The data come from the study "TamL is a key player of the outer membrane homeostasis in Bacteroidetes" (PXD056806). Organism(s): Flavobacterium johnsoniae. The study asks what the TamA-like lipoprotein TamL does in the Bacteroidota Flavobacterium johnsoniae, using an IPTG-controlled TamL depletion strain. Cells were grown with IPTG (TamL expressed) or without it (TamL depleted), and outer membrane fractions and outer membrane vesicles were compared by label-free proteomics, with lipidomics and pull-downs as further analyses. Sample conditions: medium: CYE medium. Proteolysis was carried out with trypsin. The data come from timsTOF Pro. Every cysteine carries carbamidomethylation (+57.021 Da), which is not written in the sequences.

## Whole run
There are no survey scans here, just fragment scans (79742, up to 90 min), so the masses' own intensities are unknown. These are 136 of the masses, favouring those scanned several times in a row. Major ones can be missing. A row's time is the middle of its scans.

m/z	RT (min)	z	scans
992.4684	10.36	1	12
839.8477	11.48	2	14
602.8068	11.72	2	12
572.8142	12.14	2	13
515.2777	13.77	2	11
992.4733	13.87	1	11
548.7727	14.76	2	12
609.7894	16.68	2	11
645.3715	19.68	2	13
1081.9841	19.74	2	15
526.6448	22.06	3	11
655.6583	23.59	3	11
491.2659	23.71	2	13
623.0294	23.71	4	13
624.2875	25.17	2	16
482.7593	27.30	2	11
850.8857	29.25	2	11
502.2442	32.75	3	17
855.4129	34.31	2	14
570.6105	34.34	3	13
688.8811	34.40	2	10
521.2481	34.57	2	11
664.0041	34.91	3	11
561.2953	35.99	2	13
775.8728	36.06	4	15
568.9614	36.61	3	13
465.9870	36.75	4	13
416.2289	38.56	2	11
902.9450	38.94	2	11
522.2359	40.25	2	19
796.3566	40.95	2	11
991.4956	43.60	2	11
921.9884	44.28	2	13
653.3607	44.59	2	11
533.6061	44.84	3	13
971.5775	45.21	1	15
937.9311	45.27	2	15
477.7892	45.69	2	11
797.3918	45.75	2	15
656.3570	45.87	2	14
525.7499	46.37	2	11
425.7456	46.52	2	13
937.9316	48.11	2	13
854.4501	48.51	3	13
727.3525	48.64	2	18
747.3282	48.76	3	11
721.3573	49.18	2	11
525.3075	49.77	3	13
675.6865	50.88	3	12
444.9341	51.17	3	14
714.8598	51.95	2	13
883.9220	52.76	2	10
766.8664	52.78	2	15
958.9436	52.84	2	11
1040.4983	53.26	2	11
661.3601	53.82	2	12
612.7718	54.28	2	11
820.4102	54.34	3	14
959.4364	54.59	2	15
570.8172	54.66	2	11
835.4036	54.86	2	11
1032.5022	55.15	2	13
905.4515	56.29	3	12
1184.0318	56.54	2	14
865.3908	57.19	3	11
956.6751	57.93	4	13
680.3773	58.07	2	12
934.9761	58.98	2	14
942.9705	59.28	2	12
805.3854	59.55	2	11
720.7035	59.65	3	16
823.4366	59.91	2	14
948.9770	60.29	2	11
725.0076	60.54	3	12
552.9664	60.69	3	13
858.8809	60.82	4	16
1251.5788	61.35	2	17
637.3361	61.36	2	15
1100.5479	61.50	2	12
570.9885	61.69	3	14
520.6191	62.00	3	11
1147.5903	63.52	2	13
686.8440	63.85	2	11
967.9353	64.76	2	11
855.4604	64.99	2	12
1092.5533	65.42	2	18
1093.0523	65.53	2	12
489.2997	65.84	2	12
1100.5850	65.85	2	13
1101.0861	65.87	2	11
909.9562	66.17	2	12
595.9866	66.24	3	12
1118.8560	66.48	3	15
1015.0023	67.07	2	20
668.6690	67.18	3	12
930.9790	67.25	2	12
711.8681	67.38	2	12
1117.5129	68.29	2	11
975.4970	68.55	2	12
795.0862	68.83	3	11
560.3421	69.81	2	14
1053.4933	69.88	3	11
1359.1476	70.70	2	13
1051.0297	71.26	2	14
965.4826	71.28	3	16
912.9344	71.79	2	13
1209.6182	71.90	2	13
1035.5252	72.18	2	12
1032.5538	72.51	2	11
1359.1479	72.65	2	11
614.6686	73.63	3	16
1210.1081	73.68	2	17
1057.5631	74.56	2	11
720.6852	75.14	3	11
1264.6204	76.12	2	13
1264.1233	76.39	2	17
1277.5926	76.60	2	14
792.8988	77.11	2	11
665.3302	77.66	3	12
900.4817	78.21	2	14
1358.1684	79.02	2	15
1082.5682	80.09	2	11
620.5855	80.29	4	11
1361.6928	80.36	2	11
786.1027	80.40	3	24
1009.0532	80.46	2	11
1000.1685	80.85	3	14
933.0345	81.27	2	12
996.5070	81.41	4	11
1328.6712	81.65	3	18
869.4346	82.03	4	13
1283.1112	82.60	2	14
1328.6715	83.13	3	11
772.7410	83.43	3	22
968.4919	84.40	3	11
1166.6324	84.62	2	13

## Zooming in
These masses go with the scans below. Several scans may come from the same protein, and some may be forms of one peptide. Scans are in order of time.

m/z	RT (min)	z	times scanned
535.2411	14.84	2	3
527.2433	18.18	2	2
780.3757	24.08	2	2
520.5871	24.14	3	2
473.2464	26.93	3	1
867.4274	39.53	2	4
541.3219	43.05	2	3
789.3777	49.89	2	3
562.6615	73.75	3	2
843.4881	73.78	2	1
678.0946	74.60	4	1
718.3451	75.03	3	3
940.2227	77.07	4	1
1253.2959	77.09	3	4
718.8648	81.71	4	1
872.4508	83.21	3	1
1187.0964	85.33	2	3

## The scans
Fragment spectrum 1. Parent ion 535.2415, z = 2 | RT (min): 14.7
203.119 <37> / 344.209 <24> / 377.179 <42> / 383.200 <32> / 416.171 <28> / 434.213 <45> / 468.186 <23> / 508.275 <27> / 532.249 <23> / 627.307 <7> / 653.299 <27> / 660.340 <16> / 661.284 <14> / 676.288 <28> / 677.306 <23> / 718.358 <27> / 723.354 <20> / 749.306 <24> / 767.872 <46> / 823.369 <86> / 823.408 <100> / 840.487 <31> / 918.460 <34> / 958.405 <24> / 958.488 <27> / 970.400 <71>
Peak assignments:
mz,ion
377.179,y_3
676.288,y_6
823.369,y_7
970.400,y_8
Match: VM[Oxidation]FQGNDSR
Probability: 99%
From: Glucosamine-6-phosphate deaminase (nagB, A5FAF3)

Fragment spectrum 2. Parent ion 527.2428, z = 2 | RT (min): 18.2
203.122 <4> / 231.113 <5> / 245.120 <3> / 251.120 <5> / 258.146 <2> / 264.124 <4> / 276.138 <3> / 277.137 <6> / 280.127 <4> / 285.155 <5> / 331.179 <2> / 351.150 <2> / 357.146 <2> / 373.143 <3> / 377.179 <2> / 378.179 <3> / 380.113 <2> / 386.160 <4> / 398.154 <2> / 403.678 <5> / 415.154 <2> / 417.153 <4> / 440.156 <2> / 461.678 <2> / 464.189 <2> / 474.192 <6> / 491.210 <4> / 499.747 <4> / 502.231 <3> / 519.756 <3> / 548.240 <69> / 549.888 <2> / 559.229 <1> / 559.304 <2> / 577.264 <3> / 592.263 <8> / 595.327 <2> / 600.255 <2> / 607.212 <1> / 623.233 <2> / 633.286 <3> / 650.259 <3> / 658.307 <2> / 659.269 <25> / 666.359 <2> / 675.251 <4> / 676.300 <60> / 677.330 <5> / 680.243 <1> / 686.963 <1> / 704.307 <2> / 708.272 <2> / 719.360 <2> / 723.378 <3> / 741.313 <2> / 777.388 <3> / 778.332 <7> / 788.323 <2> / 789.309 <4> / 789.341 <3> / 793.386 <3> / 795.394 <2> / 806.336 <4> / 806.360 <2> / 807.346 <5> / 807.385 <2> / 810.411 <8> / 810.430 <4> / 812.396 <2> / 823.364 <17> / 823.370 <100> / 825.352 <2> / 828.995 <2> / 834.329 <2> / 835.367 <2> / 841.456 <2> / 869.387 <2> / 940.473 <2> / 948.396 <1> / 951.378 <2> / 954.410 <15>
Compared with scan 1, this peptide measures about 16.00 Da lighter. Shared peaks include scan 1's y_3, y_6 and y_7. Shifted by that mass: scan 1's y_8 to 954.410.
Peak assignments:
mz,ion
203.122,a_2
231.113,b_2
245.120,y_2-NH3
377.179,y_3
378.179,b_3
403.678,y_7-NH3²⁺
415.154,internal-QGND
474.192,y_4-NH3
548.240,y_5
659.269,y_6-NH3
676.300,y_6
806.336,y_7-NH3
823.370,y_7
954.410,y_8
Match: VMFQGNDSR
Probability: 99%
From: Glucosamine-6-phosphate deaminase (nagB, A5FAF3)

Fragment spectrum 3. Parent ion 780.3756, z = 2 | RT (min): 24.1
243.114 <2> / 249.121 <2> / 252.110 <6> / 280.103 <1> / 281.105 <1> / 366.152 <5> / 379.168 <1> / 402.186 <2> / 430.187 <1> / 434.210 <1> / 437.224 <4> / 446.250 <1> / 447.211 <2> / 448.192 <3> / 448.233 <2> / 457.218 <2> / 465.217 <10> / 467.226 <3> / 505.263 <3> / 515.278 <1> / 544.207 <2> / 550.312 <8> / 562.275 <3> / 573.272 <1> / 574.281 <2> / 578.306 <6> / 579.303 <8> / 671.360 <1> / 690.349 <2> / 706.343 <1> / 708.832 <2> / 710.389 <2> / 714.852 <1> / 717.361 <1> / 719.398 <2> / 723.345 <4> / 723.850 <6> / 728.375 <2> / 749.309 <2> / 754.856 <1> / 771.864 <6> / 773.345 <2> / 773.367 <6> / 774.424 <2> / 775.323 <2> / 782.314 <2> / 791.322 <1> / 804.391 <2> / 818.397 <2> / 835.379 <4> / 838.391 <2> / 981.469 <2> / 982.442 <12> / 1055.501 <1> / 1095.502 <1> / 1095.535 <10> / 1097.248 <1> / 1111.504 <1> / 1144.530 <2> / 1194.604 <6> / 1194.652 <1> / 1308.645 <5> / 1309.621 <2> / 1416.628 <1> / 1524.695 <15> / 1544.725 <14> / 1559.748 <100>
Peak assignments:
mz,ion
252.110,b_2
366.152,b_3
437.224,a_4
447.211,b_4-H2O
448.192,b_4-NH3
465.217,b_4
505.263,y_5
550.312,a_5
574.281,y_6-H2O
578.306,b_5
706.343,y_7
714.852,y_13-NH3²⁺
723.345,y_13²⁺
723.850,y_13²⁺+i
771.864,p-NH3²⁺
835.379,y_8
982.442,y_9
1055.501,b_9
1095.535,y_10
1194.604,y_11
1308.645,y_12
1559.748,p
Match: NHNVIFENSAEASK
Probability: 99%
From: Glucosamine-6-phosphate deaminase (nagB, A5FAF3)

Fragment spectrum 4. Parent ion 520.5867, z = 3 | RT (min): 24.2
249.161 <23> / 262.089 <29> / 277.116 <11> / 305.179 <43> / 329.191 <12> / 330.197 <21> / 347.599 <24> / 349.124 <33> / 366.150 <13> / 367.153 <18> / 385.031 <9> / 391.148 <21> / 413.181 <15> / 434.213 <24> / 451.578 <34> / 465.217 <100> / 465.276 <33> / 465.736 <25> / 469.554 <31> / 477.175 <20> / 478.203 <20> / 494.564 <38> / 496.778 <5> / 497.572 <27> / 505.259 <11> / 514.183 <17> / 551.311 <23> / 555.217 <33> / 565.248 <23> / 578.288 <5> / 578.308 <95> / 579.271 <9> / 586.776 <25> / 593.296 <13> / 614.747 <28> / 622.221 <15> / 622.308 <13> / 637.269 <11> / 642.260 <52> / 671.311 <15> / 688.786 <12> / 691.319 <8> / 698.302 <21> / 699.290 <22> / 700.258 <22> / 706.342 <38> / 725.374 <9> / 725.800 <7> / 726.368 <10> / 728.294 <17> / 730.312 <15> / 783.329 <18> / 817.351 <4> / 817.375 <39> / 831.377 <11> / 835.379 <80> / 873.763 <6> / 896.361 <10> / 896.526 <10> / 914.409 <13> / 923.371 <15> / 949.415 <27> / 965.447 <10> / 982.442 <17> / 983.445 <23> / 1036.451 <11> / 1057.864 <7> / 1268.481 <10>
Same neutral mass as scan 3, in a different charge state and at about the same time. Recurring here: that scan's b_3, b_4, b_5, y_5, y_7, y_8 and y_9.
Peak assignments:
mz,ion
305.179,y_3
349.124,b_3-NH3
366.150,b_3
465.217,b_4
505.259,y_5
578.308,b_5
706.342,y_7
725.374,b_6
817.375,y_8-H2O
835.379,y_8
982.442,y_9
Match: NHNVIFENSAEASK
Probability: 99%
From: Glucosamine-6-phosphate deaminase (nagB, A5FAF3)

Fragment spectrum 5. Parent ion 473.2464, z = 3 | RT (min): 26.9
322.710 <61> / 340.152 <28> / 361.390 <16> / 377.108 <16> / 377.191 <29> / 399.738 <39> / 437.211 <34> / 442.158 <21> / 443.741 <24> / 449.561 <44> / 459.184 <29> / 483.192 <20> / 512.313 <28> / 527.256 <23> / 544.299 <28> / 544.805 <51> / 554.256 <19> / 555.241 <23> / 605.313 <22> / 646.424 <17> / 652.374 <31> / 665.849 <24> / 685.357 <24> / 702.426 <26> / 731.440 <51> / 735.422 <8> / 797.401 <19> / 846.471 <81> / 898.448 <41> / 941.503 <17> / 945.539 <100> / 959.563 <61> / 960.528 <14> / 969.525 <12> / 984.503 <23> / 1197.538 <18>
Peak assignments:
mz,ion
322.710,y_5²⁺
442.158,b_4-NH3
459.184,b_4
544.299,y_9²⁺
554.256,b_5-H2O
555.241,b_5-NH3
665.849,y_11²⁺
731.440,y_6
846.471,y_7
959.563,y_8
Match: SENQIDSLEVRK
Probability: 99%
From: Glucosamine-6-phosphate deaminase (nagB, A5FAF3)

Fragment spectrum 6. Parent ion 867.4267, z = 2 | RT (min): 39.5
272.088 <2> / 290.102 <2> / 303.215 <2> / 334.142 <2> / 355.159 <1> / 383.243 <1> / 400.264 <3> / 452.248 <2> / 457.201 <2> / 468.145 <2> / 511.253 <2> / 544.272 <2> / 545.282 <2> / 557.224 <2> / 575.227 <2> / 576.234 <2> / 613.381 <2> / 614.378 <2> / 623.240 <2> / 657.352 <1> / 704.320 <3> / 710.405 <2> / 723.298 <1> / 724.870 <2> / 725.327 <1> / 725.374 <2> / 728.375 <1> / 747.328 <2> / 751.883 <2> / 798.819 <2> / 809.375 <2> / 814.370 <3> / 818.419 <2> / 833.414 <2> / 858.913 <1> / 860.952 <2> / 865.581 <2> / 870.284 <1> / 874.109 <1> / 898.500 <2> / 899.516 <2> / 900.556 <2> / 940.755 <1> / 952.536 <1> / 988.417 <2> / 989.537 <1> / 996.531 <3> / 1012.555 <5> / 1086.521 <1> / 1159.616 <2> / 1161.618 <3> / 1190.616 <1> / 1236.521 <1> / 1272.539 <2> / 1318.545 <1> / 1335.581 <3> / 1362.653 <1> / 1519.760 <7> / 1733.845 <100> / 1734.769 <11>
Peak assignments:
mz,ion
303.215,y_2
355.159,b_4-H2O
383.243,y_3-NH3
400.264,y_3
557.224,b_6-H2O
575.227,b_6
613.381,y_5
710.405,y_6-H2O
724.870,y_13²⁺
725.374,y_13²⁺+i
809.375,y_15-NH3²⁺
858.913,p-NH3²⁺
898.500,y_8
1012.555,y_9
1159.616,y_10
1519.760,y_14
1733.845,p
Match: VDASSDFNGIDNVPKR
Probability: 99%
From: Glucosamine-6-phosphate deaminase (nagB, A5FAF3)

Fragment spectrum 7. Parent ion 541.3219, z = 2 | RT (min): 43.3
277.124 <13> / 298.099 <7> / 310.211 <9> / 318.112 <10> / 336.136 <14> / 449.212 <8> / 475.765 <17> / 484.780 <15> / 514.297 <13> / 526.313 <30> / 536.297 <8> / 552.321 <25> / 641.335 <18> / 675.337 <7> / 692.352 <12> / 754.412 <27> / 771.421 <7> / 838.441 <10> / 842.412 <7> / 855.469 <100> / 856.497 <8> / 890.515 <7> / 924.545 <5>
Peak assignments:
mz,ion
310.211,b_3-H2O
484.780,y_8²⁺
526.313,y_4
641.335,y_5
754.412,y_6
838.441,y_7-NH3
855.469,y_7
Match: IITLDHITR
Probability: 99%
From: Glucosamine-6-phosphate deaminase (nagB, A5FAF3)

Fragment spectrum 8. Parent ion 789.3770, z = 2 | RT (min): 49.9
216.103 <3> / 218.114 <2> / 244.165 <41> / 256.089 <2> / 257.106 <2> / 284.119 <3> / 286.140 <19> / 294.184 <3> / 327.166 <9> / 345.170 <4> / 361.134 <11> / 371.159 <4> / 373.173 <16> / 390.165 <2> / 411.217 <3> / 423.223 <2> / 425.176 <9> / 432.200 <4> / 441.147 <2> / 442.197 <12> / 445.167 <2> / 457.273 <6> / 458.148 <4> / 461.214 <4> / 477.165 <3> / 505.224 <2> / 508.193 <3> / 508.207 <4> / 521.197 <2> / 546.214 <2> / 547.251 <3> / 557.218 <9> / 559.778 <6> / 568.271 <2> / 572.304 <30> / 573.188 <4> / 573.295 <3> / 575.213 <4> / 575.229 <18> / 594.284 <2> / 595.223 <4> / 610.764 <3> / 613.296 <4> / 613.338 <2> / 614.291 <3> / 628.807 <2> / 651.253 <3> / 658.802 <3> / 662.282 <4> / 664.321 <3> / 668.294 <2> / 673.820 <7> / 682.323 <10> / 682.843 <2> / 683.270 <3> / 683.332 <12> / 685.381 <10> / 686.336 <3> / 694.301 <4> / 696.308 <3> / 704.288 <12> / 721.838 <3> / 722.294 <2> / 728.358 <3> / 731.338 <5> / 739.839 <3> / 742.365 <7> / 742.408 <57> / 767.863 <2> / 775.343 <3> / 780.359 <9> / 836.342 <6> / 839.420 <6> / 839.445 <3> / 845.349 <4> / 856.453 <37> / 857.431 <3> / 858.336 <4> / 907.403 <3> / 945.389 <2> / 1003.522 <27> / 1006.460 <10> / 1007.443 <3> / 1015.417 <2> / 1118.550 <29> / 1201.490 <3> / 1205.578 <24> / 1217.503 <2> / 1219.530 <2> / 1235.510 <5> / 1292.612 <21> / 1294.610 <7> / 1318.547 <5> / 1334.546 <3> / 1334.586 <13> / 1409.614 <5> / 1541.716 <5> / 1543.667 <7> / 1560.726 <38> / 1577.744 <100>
Compared with scan 6, this peptide measures about 156.10 Da lighter. Recurring here: scan 6's b_6. Shifted by that mass: that scan's y_3 to 244.165 (y_2 here), y_5 to 457.273 (y_4 here), y_8 to 742.408 (y_7 here), y_9 to 856.453 (y_8 here), y_10 to 1003.522 (y_9 here).
Peak assignments:
mz,ion
244.165,y_2
286.140,b_3
361.134,internal-DASS
373.173,b_4
442.197,b_5-H2O
457.273,y_4
557.218,b_6-H2O
559.778,y_10²⁺
572.304,y_5
575.229,b_6
594.284,y_11-H2O²⁺
673.820,y_13-NH3²⁺
682.323,y_13²⁺
685.381,y_6
694.301,a_7
704.288,b_7-H2O
722.294,b_7
731.338,y_14-NH3²⁺
739.839,y_14²⁺
742.408,y_7
780.359,p-H2O²⁺
836.342,b_8
839.420,y_8-NH3
856.453,y_8
1003.522,y_9
1006.460,b_10
1118.550,y_10
1205.578,y_11
1217.503,b_12-H2O
1235.510,b_12
1292.612,y_12
1334.586,b_13
1577.744,p
Match: VDASSDFNGIDNVPK
Probability: 99%
From: Glucosamine-6-phosphate deaminase (nagB, A5FAF3)

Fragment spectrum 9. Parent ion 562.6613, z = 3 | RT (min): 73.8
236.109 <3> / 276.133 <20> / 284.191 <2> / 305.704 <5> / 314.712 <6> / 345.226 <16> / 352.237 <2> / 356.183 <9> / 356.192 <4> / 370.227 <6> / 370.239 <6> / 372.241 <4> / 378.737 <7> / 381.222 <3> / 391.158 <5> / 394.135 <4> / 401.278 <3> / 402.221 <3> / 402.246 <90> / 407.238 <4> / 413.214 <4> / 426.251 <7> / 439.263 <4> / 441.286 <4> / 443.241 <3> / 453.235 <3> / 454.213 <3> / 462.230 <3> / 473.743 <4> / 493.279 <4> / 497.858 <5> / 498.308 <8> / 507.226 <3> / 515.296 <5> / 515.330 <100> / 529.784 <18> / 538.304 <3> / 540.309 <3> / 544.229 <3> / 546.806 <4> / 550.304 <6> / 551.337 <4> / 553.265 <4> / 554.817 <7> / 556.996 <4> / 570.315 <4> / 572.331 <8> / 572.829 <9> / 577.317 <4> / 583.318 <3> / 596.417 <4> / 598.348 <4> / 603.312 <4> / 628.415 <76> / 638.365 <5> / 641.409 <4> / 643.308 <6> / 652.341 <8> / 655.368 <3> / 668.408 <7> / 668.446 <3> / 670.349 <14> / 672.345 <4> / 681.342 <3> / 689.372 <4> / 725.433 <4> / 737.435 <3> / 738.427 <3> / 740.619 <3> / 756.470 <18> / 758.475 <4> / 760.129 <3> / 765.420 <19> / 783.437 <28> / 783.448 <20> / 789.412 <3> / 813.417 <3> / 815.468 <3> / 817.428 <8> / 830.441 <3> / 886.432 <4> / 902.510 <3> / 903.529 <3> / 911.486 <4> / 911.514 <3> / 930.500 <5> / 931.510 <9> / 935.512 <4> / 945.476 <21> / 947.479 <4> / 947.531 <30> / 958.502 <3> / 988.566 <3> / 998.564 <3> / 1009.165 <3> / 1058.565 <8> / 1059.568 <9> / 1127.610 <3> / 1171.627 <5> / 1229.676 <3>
Peak assignments:
mz,ion
276.133,internal-FQ
314.712,y_6²⁺
345.226,y_3
352.237,b_3-H2O
370.227,y_7-NH3²⁺
370.239,b_3
378.737,y_7²⁺
402.246,y_4
441.286,b_4
498.308,b_5
515.330,y_5
529.784,b_10²⁺
538.304,b_6-NH3
556.996,p-NH3³⁺
577.317,b_11-H2O²⁺
628.415,y_6
668.408,b_7
756.470,y_7
765.420,b_8-H2O
783.437,b_8
902.510,a_9
903.529,y_8
930.500,b_9
1058.565,b_10
1059.568,b_10+i
1171.627,b_11
Match: IKQAGGLDFQLLGIGR
Probability: 99%
From: Glucosamine-6-phosphate deaminase (nagB, A5FAF3)

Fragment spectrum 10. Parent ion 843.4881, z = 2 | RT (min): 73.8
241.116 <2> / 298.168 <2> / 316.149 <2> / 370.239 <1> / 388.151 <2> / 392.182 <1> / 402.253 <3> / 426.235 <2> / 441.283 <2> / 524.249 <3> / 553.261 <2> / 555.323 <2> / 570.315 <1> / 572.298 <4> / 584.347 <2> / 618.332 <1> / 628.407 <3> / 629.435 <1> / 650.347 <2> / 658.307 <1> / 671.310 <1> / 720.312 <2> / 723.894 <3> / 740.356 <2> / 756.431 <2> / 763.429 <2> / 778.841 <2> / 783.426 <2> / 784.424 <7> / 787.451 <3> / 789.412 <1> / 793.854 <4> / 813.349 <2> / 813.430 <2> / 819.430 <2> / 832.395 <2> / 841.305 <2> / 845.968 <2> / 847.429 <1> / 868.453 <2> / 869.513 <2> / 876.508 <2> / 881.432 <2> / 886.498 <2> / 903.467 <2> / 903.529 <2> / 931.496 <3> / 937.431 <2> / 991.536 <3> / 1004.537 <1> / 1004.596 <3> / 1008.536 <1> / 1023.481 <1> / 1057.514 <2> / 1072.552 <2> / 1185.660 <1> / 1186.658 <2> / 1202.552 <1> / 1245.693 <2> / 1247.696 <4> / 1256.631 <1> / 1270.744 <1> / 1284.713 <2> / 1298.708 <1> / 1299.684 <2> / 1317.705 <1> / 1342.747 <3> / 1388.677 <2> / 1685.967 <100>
The same neutral mass as scan 9, at another charge and at about the same time. Recurring here: scan 9's b_3, b_4, b_8, y_4, y_6 and y_8.
Peak assignments:
mz,ion
370.239,b_3
402.253,y_4
441.283,b_4
555.323,b_6
628.407,y_6
650.347,y_13-NH3²⁺
756.431,b_15²⁺
783.426,b_8
886.498,y_8-NH3
903.529,y_8
1245.693,y_12
1284.713,b_12
1298.708,y_13-H2O
1299.684,y_13-NH3
1685.967,p
Match: IKQAGGLDFQLLGIGR
Probability: 90%
From: Glucosamine-6-phosphate deaminase (nagB, A5FAF3)

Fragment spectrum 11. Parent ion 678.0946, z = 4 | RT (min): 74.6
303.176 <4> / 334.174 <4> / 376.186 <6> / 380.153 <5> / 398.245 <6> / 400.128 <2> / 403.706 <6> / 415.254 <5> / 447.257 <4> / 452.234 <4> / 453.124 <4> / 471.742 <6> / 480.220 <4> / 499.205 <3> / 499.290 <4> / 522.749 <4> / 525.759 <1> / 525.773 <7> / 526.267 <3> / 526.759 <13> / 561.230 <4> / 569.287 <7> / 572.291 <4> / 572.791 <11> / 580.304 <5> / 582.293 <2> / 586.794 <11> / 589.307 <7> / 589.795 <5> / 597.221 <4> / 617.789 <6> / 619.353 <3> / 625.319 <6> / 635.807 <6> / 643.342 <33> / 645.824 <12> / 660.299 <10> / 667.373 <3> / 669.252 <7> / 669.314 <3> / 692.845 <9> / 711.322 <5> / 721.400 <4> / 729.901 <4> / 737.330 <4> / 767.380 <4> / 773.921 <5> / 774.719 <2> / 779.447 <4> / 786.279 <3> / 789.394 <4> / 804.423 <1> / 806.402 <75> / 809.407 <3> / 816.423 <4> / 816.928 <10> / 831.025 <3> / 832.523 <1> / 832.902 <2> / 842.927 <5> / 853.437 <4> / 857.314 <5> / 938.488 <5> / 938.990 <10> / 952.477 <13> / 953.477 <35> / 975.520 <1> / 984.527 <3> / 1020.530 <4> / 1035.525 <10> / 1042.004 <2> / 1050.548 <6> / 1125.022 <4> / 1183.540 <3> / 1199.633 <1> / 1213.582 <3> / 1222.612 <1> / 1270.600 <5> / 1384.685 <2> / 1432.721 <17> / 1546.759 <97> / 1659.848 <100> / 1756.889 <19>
Peak assignments:
mz,ion
334.174,b_3
376.186,internal-FLD
403.706,y_7²⁺
447.257,b_4
525.773,y_9²⁺
625.319,y_6-H2O
643.342,y_6
806.402,y_7
952.477,b_16²⁺
953.477,y_8
1546.759,b_13
1659.848,b_14
1756.889,b_15
Match: YIGLKDENTHFLDLPFYET[Dehydrated]GQVK
Probability: 20%
Runners-up: YIGLKDENTHFLDLPFYE[Dehydrated]TGQVK (confidence 10%); other (confidence 70%)
From: Glucosamine-6-phosphate deaminase (nagB, A5FAF3), if the peptide is right

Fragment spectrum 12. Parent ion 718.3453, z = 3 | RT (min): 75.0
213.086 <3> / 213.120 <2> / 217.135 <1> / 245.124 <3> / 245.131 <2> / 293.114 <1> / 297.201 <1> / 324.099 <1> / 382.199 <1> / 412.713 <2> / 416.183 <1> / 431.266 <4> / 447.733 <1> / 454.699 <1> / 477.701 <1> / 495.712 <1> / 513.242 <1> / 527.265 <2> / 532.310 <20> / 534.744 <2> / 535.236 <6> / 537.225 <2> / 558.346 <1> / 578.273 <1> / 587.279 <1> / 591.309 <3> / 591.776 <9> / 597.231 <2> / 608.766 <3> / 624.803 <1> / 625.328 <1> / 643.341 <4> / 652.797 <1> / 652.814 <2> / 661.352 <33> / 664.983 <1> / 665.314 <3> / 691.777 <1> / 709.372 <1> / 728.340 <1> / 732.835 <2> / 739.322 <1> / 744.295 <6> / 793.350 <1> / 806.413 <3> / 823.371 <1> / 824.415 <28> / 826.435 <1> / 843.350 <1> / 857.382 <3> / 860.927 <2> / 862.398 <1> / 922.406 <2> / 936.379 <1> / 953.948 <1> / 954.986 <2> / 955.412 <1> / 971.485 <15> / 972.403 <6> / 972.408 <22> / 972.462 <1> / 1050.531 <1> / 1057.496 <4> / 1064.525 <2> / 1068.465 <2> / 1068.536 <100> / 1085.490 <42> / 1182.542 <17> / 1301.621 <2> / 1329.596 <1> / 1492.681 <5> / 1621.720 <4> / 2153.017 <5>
Peak assignments:
mz,ion
217.135,internal-PF-CO
245.131,internal-PF
293.114,internal-YE
412.713,y_7²⁺
431.266,y_4
477.701,b_8-H2O²⁺
532.310,y_5
591.309,y_10²⁺
591.776,b_10²⁺
597.231,b_5
643.341,y_6-H2O
661.352,y_6
665.314,b_11²⁺
744.295,b_6
806.413,y_7-H2O
824.415,y_7
857.382,b_7
954.986,y_16²⁺
971.485,y_8
972.408,b_8
1050.531,y_9-H2O
1057.496,a_9
1068.465,b_9-NH3
1068.536,y_9
1085.490,b_9
1182.542,b_10
1492.681,b_12
1621.720,b_13
2153.017,p
Match: DENTHFLDLPFYETGQVK
Probability: 99%
From: Glucosamine-6-phosphate deaminase (nagB, A5FAF3)

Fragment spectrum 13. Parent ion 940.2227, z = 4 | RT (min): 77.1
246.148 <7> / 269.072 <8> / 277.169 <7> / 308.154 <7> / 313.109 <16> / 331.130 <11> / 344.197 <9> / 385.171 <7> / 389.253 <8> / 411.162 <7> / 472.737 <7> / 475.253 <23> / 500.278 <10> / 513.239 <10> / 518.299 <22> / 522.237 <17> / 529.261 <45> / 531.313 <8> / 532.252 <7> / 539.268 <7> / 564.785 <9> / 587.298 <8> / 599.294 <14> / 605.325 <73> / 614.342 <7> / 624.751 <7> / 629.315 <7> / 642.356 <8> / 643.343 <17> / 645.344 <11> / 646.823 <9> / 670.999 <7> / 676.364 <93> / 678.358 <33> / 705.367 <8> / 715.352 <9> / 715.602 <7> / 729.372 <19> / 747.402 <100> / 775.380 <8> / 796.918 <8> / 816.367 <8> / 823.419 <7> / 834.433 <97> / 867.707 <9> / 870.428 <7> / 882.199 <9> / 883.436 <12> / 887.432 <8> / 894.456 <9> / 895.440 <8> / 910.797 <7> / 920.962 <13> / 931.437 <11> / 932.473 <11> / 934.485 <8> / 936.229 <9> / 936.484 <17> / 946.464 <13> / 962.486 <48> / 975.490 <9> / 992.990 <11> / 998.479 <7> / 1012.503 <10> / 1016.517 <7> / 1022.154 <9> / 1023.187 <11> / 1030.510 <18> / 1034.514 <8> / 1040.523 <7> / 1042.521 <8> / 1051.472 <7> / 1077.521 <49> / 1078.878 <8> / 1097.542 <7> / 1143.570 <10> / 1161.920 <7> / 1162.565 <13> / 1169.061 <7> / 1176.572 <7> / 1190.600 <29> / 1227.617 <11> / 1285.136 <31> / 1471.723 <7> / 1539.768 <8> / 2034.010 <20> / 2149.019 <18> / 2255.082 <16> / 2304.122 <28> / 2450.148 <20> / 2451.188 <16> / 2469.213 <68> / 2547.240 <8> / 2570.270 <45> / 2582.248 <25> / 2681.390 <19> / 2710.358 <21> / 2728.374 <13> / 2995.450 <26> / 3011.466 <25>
Peak assignments:
mz,ion
389.253,y_3
472.737,y_9-H2O²⁺
475.253,internal-FVLD
500.278,y_4-H2O
518.299,y_4
529.261,b_5
539.268,y_10²⁺
587.298,y_11-NH3²⁺
605.325,y_5
642.356,b_6
645.344,y_12²⁺
676.364,y_6
729.372,b_7
747.402,y_7
834.433,y_8
931.437,b_9
962.486,y_9
1012.503,b_10-H2O
1030.510,b_10
1077.521,y_10
1190.600,y_11
1471.723,y_27²⁺
2304.122,b_22-H2O
2451.188,b_23-H2O
2469.213,b_23
2681.390,b_25
2710.358,y_25-H2O
2728.374,y_25
3011.466,b_28
Match: TIQGEISSDVPATFLQNHPNATFVLDQSAASELTR
Probability: 80%
Runners-up: TIQGEVSSEVPATFLQNHPNATFVLDQSAASELTR (confidence 10%)
From: Glucosamine-6-phosphate deaminase (nagB, A5FAF3), if the peptide is right

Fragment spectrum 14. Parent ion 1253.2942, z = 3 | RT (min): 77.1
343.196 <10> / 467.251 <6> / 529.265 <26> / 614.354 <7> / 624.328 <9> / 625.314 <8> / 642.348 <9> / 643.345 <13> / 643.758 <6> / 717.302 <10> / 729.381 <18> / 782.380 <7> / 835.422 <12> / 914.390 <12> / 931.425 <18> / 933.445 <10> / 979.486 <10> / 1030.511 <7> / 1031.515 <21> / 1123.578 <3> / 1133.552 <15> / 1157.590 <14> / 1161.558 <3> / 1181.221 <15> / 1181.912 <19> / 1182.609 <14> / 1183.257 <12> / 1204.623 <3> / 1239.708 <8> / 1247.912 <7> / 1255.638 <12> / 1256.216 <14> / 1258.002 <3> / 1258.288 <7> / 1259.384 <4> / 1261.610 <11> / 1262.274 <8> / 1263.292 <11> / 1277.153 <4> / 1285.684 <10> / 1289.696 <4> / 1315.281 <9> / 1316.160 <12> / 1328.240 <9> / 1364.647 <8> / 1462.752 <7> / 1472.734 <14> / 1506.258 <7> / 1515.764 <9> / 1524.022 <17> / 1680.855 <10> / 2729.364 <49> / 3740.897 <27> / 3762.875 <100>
Peak assignments:
mz,ion
343.196,b_3
529.265,b_5
614.354,a_6
624.328,b_6-H2O
625.314,b_6-NH3
642.348,b_6
729.381,b_7
931.425,b_9
1030.511,b_10
1161.558,b_22²⁺
1316.160,y_24²⁺
1462.752,b_27²⁺
1506.258,b_28²⁺
Match: TIQGEISSDVPATFLQNHPNATFVLDQSAASELTR
Probability: 90%
From: Glucosamine-6-phosphate deaminase (nagB, A5FAF3)

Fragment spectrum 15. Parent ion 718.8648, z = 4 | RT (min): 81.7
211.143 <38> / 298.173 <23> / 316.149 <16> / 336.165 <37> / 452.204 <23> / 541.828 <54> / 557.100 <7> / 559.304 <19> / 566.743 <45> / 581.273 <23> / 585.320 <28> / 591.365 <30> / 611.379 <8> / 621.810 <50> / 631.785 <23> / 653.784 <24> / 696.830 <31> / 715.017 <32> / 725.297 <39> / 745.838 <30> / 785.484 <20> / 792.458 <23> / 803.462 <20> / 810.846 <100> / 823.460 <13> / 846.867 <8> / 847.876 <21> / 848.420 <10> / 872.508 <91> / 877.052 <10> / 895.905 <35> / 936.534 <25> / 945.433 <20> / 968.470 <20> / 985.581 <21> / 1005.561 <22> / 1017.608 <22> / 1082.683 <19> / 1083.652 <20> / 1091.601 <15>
Peak assignments:
mz,ion
316.149,internal-SEV
452.204,b_4
541.828,y_10²⁺
566.743,b_9²⁺
591.365,y_11²⁺
785.484,y_7
810.846,b_13²⁺
872.508,y_8
895.905,b_15²⁺
985.581,y_9
Match: GAWHEWDIHEIDMAVPLSPSEVLLK
Probability: 90%
From: Glucosamine-6-phosphate deaminase (nagB, A5FAF3)

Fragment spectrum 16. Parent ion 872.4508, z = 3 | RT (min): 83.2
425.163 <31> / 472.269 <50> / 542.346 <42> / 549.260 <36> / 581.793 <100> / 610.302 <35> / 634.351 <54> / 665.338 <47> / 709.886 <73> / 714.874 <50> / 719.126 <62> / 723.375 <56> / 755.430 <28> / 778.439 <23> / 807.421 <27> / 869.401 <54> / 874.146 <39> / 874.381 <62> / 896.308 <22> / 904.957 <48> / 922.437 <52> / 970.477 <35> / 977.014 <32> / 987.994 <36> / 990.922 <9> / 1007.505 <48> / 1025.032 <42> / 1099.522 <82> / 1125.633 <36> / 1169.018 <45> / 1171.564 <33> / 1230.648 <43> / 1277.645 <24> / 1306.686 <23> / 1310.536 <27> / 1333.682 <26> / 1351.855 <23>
Peak assignments:
mz,ion
581.793,b_10²⁺
714.874,b_13-NH3²⁺
723.375,b_13²⁺
755.430,b_7
807.421,y_7
904.957,b_16²⁺
922.437,y_16-NH3²⁺
970.477,y_8
1099.522,y_9
Match: NKNTAILYDELGLAEYEAIEAFK
Probability: 90%
From: Glucosamine-6-phosphate deaminase (nagB, A5FAF3)

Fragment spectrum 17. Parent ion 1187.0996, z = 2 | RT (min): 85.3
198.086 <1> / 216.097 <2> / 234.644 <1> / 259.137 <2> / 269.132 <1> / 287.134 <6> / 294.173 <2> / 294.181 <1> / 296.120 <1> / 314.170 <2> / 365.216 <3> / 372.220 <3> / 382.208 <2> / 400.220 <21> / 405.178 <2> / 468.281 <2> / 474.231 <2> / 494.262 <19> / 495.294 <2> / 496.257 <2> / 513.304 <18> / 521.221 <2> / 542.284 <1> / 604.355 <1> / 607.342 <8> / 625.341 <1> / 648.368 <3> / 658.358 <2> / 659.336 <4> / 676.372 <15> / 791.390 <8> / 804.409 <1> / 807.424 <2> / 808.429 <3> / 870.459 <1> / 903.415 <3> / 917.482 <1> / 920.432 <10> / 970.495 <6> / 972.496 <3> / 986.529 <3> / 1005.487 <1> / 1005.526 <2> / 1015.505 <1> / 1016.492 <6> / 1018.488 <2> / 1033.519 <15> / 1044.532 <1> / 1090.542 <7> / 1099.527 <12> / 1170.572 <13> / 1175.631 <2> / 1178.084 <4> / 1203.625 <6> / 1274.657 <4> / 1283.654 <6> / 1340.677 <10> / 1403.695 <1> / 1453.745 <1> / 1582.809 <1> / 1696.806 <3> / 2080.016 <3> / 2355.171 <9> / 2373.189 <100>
Compared with scan 16, this peptide measures about 242.15 Da lighter. Shared peaks include that scan's y_7, y_8 and y_9.
Peak assignments:
mz,ion
198.086,b_2-H2O
216.097,b_2
259.137,a_3
287.134,b_3
294.181,y_2
314.170,internal-LAE
365.216,y_3
382.208,b_4-H2O
400.220,b_4
494.262,y_4
495.294,b_5-H2O
513.304,b_5
521.221,internal-LYDE
607.342,y_5
648.368,a_6
658.358,b_6-H2O
659.336,b_6-NH3
676.372,b_6
791.390,b_7
807.424,y_7
903.415,b_8-NH3
920.432,b_8
970.495,y_8
1005.526,a_9
1015.505,b_9-H2O
1016.492,b_9-NH3
1033.519,b_9
1090.542,b_10
1099.527,y_9
1170.572,y_10
1175.631,a_11
1178.084,p-H2O²⁺
1203.625,b_11
1274.657,b_12
1283.654,y_11
1340.677,y_12
1403.695,b_13
1453.745,y_13
1582.809,y_14
2080.016,b_19
2373.189,p
Match: NTAILYDELGLAEYEAIEAFK
Probability: 99%
From: Glucosamine-6-phosphate deaminase (nagB, A5FAF3)

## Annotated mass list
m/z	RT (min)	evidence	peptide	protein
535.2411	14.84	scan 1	VM[Oxidation]FQGNDSR	nagB
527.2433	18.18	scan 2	VMFQGNDSR	nagB
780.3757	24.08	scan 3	NHNVIFENSAEASK	nagB
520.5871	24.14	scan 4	NHNVIFENSAEASK	nagB
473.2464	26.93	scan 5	SENQIDSLEVRK	nagB
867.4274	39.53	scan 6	VDASSDFNGIDNVPKR	nagB
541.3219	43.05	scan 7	IITLDHITR	nagB
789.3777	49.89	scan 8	VDASSDFNGIDNVPK	nagB
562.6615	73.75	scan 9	IKQAGGLDFQLLGIGR	nagB
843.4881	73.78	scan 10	IKQAGGLDFQLLGIGR	nagB
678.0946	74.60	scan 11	YIGLKDENTHFLDLPFYET[Dehydrated]GQVK (only a guess)	nagB, if the peptide is right
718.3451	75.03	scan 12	DENTHFLDLPFYETGQVK	nagB
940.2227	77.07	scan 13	TIQGEISSDVPATFLQNHPNATFVLDQSAASELTR (uncertain)	nagB, if the peptide is right
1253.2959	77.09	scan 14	TIQGEISSDVPATFLQNHPNATFVLDQSAASELTR	nagB
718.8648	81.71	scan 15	GAWHEWDIHEIDMAVPLSPSEVLLK	nagB
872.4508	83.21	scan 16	NKNTAILYDELGLAEYEAIEAFK	nagB
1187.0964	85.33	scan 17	NTAILYDELGLAEYEAIEAFK	nagB

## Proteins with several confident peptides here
- Scans 1, 2, 3, 4, 5, 6, 7, 8, 9, 10, 12, 14, 15, 16 and 17: 12 peptides of Glucosamine-6-phosphate deaminase (nagB, A5FAF3). These scans cover residues 23-36, 148-163, 182-206, 237-271, 444-455, 476-493, 560-584, 598-606 and 616-638 of its 642 residues. Scans 11 and 13 may belong here too.